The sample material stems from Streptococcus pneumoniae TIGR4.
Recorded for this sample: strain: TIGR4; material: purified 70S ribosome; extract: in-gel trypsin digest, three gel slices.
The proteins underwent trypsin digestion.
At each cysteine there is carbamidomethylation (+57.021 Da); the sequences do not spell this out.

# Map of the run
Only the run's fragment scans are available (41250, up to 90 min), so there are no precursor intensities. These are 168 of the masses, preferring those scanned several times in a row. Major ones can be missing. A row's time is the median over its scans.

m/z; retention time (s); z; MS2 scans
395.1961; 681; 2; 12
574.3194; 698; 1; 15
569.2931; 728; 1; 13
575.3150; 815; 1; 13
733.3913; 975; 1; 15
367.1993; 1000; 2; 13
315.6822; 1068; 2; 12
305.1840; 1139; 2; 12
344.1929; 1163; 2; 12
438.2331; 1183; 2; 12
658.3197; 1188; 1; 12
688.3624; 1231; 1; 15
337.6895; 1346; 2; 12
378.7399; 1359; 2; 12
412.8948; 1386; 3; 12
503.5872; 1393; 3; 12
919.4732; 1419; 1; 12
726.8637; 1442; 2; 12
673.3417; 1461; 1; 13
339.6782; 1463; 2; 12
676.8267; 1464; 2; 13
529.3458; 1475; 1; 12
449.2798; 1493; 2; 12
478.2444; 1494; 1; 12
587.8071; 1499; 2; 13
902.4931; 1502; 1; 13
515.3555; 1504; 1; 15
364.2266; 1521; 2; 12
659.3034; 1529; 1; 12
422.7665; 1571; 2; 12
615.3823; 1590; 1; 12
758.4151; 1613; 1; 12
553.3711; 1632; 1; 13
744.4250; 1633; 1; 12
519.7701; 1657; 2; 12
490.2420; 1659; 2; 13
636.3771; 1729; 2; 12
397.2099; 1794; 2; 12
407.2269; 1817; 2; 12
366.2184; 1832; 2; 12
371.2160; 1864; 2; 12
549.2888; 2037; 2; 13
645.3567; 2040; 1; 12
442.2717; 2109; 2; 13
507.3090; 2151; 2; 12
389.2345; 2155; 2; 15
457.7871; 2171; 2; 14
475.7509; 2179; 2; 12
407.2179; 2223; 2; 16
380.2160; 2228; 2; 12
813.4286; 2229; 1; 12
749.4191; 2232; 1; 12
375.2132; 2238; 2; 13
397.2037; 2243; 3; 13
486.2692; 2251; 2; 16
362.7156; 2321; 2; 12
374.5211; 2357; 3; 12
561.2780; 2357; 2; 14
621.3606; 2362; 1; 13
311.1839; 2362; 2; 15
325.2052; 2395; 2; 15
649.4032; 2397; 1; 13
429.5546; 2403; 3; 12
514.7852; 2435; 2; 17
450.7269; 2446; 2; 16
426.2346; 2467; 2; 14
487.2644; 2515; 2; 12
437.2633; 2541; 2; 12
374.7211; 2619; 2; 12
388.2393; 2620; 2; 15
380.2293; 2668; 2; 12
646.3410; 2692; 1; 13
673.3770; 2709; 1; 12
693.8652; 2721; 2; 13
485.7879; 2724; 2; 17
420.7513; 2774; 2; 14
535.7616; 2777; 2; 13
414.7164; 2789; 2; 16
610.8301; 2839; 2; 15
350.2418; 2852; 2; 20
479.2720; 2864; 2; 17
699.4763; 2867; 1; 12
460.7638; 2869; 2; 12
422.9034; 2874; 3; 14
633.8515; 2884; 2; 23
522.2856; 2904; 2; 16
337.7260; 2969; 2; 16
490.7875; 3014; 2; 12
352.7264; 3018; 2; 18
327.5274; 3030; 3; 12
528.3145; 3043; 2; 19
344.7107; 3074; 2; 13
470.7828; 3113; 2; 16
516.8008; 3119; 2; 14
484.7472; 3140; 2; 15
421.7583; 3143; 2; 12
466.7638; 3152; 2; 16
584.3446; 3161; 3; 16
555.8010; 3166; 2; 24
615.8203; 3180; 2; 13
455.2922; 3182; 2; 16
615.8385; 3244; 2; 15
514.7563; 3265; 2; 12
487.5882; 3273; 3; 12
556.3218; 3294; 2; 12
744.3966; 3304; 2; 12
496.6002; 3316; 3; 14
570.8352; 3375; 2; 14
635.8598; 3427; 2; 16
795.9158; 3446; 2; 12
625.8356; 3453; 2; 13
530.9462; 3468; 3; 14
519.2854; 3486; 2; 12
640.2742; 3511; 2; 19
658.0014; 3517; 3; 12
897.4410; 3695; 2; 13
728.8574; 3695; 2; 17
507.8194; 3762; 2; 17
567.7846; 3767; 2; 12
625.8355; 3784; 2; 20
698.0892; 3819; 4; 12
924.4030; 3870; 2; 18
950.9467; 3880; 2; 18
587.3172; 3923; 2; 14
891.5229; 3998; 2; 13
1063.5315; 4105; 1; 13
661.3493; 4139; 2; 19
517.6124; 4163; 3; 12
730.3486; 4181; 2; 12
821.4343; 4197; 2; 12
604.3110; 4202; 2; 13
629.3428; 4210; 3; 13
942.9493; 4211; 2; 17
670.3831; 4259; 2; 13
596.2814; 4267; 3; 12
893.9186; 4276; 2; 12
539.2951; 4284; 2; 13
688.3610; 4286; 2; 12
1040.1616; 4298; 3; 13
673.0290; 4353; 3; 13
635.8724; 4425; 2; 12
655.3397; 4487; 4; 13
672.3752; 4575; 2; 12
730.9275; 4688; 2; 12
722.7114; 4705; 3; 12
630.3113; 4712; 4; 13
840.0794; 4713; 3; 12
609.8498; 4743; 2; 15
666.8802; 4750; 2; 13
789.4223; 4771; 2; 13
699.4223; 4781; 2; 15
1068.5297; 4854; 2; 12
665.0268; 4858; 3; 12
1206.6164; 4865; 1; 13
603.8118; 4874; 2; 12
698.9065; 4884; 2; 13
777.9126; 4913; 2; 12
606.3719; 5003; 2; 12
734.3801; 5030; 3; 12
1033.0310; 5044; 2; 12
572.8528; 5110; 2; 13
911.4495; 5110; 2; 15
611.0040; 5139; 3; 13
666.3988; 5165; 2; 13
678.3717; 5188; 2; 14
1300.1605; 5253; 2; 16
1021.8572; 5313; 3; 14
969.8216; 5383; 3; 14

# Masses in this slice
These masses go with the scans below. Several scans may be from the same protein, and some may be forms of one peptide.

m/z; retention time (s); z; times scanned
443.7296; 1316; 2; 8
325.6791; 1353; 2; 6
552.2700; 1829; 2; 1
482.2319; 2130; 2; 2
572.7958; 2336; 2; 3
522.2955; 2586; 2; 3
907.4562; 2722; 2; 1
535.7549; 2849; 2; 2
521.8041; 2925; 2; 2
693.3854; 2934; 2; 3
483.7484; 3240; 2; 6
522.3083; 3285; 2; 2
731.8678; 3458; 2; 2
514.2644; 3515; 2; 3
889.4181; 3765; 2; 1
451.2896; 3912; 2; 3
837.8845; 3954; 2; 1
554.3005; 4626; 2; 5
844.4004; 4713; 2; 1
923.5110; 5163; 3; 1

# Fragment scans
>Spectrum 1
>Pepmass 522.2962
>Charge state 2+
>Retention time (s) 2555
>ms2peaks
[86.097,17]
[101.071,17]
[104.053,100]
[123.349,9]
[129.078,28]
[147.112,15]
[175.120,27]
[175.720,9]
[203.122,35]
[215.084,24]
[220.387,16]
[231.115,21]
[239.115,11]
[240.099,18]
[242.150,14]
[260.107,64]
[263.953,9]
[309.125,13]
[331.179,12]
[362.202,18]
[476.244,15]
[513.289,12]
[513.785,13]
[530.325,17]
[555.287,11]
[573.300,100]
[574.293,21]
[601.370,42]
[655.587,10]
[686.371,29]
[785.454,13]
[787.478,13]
Matches:
- QQSVAIIER (confidence 98%)
Source protein: SPFH domain/Band 7 family (SP_2156, A0A0H2US83)
Ions assigned: y1 (175.12) | y4 (530.33) | y5 (601.37) | y7 (787.48) | b2-H2O (239.12) | b2-NH3 (240.10) | a1 (101.07) | parent-H2O(2+) (513.29) | parent-NH3(2+) (513.79) | immonium L/I (86.10)
Another precursor seems to contribute: GAMVLPNGTGK, 2+, precursor 522.78. Ions: y1 (147.11) | b3 (260.11) | y4 (362.20) | y5 (476.24) | y6 (573.30) | y8 (785.45)

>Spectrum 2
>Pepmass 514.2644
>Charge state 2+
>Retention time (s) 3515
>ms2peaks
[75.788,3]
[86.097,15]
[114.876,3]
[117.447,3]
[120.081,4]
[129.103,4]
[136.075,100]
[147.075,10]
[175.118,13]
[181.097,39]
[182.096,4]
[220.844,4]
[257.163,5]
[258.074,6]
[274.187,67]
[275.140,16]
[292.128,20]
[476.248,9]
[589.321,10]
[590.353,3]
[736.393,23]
Matches:
- YQFLSDVR (confidence 99%)
Source protein: Capsular polysaccharide biosynthesis protein Cps4H (cps4H, A0A0H2UNF4)
Ions assigned: y1 (175.12) | y2 (274.19) | y4 (476.25) | y5 (589.32) | y6 (736.39) | b2 (292.13) | y2-NH3 (257.16) | immonium L/I (86.10) | immonium F (120.08) | immonium Y (136.08)

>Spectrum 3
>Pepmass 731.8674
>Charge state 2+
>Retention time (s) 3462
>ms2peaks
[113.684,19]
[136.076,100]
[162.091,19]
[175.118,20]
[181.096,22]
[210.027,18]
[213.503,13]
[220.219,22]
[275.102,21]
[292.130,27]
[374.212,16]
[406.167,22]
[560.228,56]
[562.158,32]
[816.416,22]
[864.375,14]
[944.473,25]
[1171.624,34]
Matches:
- YQNLQEELAQAR (confidence 99%)
Source protein: Chromosome partition protein Smc (smc, A0A0H2UQ93)
Ions assigned: y1 (175.12) | y3 (374.21) | y7 (816.42) | y8 (944.47) | b2 (292.13) | b3 (406.17) | b2-NH3 (275.10) | immonium Y (136.08)

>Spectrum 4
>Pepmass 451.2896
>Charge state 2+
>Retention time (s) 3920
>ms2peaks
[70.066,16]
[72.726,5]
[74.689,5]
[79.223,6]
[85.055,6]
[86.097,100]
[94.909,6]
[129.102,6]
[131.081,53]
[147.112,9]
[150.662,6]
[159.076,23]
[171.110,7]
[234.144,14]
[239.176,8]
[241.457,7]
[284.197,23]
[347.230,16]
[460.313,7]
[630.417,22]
Matches:
- SAIGLILSK (confidence 99%)
Source protein: Capsular polysaccharide biosynthesis protein Cps4H (cps4H, A0A0H2UNF4)
Ions assigned: y1 (147.11) | y2 (234.14) | y3 (347.23) | y4 (460.31) | y6 (630.42) | b2 (159.08) | y1-H2O (129.10) | a2 (131.08) | int IGL (284.20) | immonium L/I (86.10)

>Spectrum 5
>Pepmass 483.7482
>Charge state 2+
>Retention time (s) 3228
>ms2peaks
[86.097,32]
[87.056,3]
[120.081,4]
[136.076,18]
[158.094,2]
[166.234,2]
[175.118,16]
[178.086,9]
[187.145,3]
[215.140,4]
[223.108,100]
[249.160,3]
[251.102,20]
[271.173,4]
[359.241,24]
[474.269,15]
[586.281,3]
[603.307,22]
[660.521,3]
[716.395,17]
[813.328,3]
Matches:
- SYIEDALR (confidence 99%)
Source protein: SPFH domain/Band 7 family (SP_2156, A0A0H2US83)
Ions assigned: y1 (175.12) | y3 (359.24) | y4 (474.27) | y5 (603.31) | y6 (716.40) | b2 (251.10) | y1-NH3 (158.09) | y2-NH3 (271.17) | y5-NH3 (586.28) | a2 (223.11) | immonium L/I (86.10) | immonium Y (136.08)

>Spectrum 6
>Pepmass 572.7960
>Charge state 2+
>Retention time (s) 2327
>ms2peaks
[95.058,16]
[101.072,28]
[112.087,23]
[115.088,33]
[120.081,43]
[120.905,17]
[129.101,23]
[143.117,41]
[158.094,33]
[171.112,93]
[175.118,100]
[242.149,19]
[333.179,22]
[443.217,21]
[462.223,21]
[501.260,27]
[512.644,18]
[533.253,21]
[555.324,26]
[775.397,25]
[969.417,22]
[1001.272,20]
Matches:
- VAAQELAEADK (confidence 99%)
Source protein: SPFH domain/Band 7 family (SP_2156, A0A0H2US83)
Ions assigned: y3 (333.18) | y4 (462.22) | y5 (533.25) | y7 (775.40) | b2 (171.11) | b3 (242.15) | y1-H2O (129.10) | y8-H2O(2+) (443.22) | a2 (143.12) | immonium Q (101.07)

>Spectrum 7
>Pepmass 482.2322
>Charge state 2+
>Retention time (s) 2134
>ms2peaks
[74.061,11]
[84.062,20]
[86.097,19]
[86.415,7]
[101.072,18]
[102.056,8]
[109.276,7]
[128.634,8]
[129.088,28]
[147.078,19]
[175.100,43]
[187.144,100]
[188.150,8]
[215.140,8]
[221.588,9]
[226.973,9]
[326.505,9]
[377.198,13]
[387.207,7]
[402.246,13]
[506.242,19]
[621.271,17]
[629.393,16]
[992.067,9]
Matches:
- TLQDEMAR (confidence 99%)
Source protein: Chromosome partition protein Smc (smc, A0A0H2UQ93)
Ions assigned: y3 (377.20) | y4 (506.24) | y5 (621.27) | b2 (215.14) | a1 (74.06) | a2 (187.14) | immonium L/I (86.10) | immonium Q (101.07) | immonium E (102.06) | a2 13C (188.15)

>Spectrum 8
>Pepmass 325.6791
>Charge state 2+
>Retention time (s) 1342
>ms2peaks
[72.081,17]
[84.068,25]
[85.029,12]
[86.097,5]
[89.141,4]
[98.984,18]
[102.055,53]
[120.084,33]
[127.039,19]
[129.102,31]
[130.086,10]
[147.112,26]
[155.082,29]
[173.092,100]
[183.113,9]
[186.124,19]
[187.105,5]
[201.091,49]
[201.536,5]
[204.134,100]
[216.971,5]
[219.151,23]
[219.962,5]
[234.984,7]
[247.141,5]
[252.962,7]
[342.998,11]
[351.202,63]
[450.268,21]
Matches: none found

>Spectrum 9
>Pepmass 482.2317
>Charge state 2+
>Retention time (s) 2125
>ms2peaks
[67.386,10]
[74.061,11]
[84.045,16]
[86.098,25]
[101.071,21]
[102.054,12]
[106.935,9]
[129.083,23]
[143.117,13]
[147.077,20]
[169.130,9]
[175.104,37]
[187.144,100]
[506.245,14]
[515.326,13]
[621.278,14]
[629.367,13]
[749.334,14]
Matches:
- TLQDEMAR (confidence 90%)
Source protein: Chromosome partition protein Smc (smc, A0A0H2UQ93)
Ions assigned: y4 (506.25) | y5 (621.28) | y6 (749.33) | a1 (74.06) | a2 (187.14) | immonium E-H2O (84.05) | immonium L/I (86.10) | immonium Q (101.07) | immonium E (102.05)

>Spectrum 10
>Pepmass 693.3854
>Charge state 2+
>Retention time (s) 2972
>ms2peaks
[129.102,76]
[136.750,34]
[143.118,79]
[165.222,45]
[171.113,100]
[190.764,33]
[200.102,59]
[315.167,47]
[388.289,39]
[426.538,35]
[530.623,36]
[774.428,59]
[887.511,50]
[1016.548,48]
Matches:
- VAAQELAEADKIK (confidence 90%)
Source protein: SPFH domain/Band 7 family (SP_2156, A0A0H2US83)
Ions assigned: y3 (388.29) | y7 (774.43) | y8 (887.51) | y9 (1016.55) | b2 (171.11) | y1-H2O (129.10) | a2 (143.12) | int AQ (200.10)

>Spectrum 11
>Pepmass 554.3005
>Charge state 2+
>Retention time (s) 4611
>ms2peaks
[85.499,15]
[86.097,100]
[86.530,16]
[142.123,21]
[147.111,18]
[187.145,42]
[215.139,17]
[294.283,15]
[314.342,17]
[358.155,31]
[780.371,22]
Matches:
- LTLDELFEK (confidence 90%)
Source protein: SPFH domain/Band 7 family (SP_2156, A0A0H2US83)
Ions assigned: y1 (147.11) | y6 (780.37) | b2 (215.14) | a2 (187.15) | immonium L/I (86.10)

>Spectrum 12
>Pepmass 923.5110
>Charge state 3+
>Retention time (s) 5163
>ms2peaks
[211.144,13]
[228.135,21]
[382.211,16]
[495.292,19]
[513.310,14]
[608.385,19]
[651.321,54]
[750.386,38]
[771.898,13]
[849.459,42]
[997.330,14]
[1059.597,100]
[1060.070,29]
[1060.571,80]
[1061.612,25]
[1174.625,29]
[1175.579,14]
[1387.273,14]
Matches: not identified
A peptide near this m/z would explain some peaks: GAVATLLVQQGTLNVQDPIVVGNTFGR, 3+, precursor 923.18. Ions: b3 (228.14) | y6 (651.32) | y7 (750.39) | y8 (849.46) | y10 (1059.60) | y11 (1174.63)

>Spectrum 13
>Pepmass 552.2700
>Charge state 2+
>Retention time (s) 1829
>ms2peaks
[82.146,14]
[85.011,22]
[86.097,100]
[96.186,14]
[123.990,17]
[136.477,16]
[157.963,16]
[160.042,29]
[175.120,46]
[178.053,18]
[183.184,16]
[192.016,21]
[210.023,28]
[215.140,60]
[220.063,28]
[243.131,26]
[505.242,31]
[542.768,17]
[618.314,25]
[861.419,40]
Matches:
- IENELENSR (confidence 99%)
Source protein: Chromosome partition protein Smc (smc, A0A0H2UQ93)
Ions assigned: y1 (175.12) | y4 (505.24) | y5 (618.31) | y7 (861.42) | b2 (243.13) | a2 (215.14) | immonium L/I (86.10)

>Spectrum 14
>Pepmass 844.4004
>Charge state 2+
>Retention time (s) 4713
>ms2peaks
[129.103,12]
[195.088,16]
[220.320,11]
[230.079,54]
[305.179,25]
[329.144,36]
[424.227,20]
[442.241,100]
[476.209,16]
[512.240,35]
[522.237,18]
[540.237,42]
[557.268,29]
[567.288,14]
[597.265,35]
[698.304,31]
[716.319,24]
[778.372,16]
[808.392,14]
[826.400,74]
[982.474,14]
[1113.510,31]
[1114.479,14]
Matches:
- DNVFVMMNVATQYR (confidence 90%)
Source protein: SPFH domain/Band 7 family (SP_2156, A0A0H2US83)
Ions assigned: y4 (567.29) | y8 (982.47) | y9 (1113.51) | y9(2+) (557.27) | b2 (230.08) | b3 (329.14) | b4 (476.21) | y13-NH3(2+) (778.37)

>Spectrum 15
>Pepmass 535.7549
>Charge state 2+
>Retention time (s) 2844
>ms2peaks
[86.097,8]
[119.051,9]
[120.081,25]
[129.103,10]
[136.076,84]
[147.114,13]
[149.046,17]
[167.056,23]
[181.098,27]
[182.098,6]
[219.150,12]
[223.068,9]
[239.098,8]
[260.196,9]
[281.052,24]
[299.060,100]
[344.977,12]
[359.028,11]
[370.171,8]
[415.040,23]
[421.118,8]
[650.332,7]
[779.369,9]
Matches:
- YQEMCVIK (confidence 99%)
Source protein: Capsular polysaccharide biosynthesis protein Cps4H (cps4H, A0A0H2UNF4)
Ions assigned: y1 (147.11) | y2 (260.20) | y5 (650.33) | y6 (779.37) | y1-H2O (129.10) | int EMC (421.12) | immonium L/I (86.10) | immonium Y (136.08)

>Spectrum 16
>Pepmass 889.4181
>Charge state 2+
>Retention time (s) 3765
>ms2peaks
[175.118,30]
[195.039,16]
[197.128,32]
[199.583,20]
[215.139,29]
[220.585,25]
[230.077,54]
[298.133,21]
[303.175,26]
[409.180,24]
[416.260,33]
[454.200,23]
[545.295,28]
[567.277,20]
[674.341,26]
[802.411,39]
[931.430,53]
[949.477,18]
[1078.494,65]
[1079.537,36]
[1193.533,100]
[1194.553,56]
Matches:
- ELDNLDFEQEEIQR (confidence 99%)
Source protein: Chromosome partition protein Smc (smc, A0A0H2UQ93)
Ions assigned: y1 (175.12) | y2 (303.18) | y3 (416.26) | y4 (545.30) | y5 (674.34) | y6 (802.41) | y7 (931.43) | y8 (1078.49) | y9 (1193.53) | b4-H2O (454.20) | b5-H2O (567.28) | a2 (215.14) | int DN (230.08)

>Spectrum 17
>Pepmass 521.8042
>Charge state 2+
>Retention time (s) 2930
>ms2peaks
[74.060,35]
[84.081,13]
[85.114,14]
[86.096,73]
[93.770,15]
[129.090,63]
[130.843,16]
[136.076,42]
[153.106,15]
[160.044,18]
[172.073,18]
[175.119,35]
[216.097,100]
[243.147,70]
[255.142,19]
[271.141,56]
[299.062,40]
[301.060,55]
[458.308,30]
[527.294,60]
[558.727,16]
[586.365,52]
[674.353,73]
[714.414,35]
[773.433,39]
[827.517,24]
Matches:
- TNLQQGLIR (confidence 99%)
Source protein: Chromosome partition protein Smc (smc, A0A0H2UQ93)
Ions assigned: y1 (175.12) | y4 (458.31) | y5 (586.37) | y6 (714.41) | y7 (827.52) | b2 (216.10) | a1 (74.06) | immonium L/I (86.10)
Another precursor seems to contribute: GGGVVFGPTPR, 2+, precursor 522.28. Ions: b3 (172.07) | b4 (271.14) | y5 (527.29) | y7 (773.43)

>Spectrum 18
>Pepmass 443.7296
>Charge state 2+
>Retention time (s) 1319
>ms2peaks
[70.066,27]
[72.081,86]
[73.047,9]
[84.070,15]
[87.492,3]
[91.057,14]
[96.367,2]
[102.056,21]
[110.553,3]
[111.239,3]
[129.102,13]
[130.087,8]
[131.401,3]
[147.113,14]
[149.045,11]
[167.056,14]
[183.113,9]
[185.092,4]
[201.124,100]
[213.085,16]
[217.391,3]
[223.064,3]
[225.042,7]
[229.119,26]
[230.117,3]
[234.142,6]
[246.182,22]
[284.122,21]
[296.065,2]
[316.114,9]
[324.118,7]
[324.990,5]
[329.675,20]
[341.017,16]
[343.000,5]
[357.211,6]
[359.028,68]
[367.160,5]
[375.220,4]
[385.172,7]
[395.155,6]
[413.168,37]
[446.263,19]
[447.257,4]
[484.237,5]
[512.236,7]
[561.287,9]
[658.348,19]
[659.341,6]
Matches:
- VEPDAEVK (confidence 99%)
Source protein: SPFH domain/Band 7 family (SP_2156, A0A0H2US83)
Ions assigned: y1 (147.11) | y2 (246.18) | y3 (375.22) | y4 (446.26) | y5 (561.29) | y6 (658.35) | y6(2+) (329.68) | b2 (229.12) | b5 (512.24) | y1-H2O (129.10) | y1-NH3 (130.09) | y3-H2O (357.21) | a2 (201.12) | a5 (484.24) | int PDA (284.12) | int DAE (316.11) | int EPDA (413.17) | immonium P (70.07) | immonium V (72.08) | immonium E (102.06)

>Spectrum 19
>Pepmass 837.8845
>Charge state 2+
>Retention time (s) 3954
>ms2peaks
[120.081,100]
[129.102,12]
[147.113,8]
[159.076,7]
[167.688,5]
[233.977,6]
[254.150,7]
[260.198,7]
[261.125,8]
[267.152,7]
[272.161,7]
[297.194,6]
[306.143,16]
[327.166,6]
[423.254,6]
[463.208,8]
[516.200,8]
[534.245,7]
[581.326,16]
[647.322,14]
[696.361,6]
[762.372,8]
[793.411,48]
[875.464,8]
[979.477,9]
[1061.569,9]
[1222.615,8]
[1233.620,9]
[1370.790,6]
Matches:
- TGFFDQADPDGTYLK (confidence 99%)
Source protein: Oxidoreductase, short chain dehydrogenase/reductase family (SP_0675, A0A0H2UP37)
Ions assigned: y1 (147.11) | y2 (260.20) | y3 (423.25) | y5 (581.33) | y6 (696.36) | y7 (793.41) | y9 (979.48) | b2 (159.08) | b3 (306.14) | y1-H2O (129.10) | immonium F (120.08)

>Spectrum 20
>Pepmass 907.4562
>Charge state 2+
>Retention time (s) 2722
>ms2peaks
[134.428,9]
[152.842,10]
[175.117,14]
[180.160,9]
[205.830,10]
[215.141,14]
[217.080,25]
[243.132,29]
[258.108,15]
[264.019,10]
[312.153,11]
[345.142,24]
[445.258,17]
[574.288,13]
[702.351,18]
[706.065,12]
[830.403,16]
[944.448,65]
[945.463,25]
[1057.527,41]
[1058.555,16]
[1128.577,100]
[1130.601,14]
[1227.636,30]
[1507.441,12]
Matches:
- LESEQVALNQQEAQAR (confidence 99%)
Source protein: Chromosome partition protein Smc (smc, A0A0H2UQ93)
Ions assigned: y1 (175.12) | y4 (445.26) | y5 (574.29) | y6 (702.35) | y7 (830.40) | y8 (944.45) | y9 (1057.53) | y10 (1128.58) | y11 (1227.64) | b2 (243.13) | b3-H2O (312.15) | a2 (215.14) | int ES (217.08) | int EQ (258.11)

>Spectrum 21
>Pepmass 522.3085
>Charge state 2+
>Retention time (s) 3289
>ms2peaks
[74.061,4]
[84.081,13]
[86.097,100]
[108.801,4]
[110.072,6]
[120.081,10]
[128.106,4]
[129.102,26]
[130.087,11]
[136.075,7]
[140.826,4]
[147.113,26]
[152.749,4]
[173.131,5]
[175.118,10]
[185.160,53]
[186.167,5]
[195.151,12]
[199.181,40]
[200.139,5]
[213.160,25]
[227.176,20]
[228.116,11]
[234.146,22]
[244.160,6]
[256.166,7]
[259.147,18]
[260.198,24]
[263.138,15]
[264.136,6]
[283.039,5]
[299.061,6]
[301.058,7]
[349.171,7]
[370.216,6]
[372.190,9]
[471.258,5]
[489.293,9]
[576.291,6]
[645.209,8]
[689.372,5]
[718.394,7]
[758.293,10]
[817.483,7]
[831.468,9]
Matches: no reliable match

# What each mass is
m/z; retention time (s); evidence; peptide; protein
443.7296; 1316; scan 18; VEPDAEVK; SPFH domain/Band 7 family (A0A0H2US83)
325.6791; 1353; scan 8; unassigned; -
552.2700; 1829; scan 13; IENELENSR; smc
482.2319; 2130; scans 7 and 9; TLQDEMAR; smc
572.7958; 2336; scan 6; VAAQELAEADK; SPFH domain/Band 7 family (A0A0H2US83)
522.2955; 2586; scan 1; QQSVAIIER; SPFH domain/Band 7 family (A0A0H2US83)
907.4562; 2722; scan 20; LESEQVALNQQEAQAR; smc
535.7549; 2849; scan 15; YQEMCVIK; cps4H
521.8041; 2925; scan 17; TNLQQGLIR; smc
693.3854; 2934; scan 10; VAAQELAEADKIK; SPFH domain/Band 7 family (A0A0H2US83)
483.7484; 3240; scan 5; SYIEDALR; SPFH domain/Band 7 family (A0A0H2US83)
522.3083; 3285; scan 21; unassigned; -
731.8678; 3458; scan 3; YQNLQEELAQAR; smc
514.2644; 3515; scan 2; YQFLSDVR; cps4H
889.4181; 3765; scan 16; ELDNLDFEQEEIQR; smc
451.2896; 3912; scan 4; SAIGLILSK; cps4H
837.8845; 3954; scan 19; TGFFDQADPDGTYLK; Oxidoreductase, short chain dehydrogenase/reductase family (A0A0H2UP37)
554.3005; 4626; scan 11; LTLDELFEK; SPFH domain/Band 7 family (A0A0H2US83)
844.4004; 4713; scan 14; DNVFVMMNVATQYR; SPFH domain/Band 7 family (A0A0H2US83)
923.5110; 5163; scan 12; unassigned; -

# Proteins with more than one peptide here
- Scans 1, 5, 6, 10, 11, 14 and 18: 7 peptides of SPFH domain/Band 7 family (SP_2156, A0A0H2US83). These scans cover residues 4-12, 56-69, 91-98, 104-112, 143-150 and 164-176 of its 274 residues.
- Scans 2, 4 and 15: 3 peptides of Capsular polysaccharide biosynthesis protein Cps4H (cps4H, A0A0H2UNF4). These scans cover residues 93-101, 175-182 and 363-370 of its 372 residues.
- Scans 3, 7, 9, 13, 16, 17 and 20: 6 peptides of Chromosome partition protein Smc (smc, A0A0H2UQ93). These scans cover residues 309-324, 402-410, 700-707, 801-812, 835-848 and 877-885 of its 1179 residues.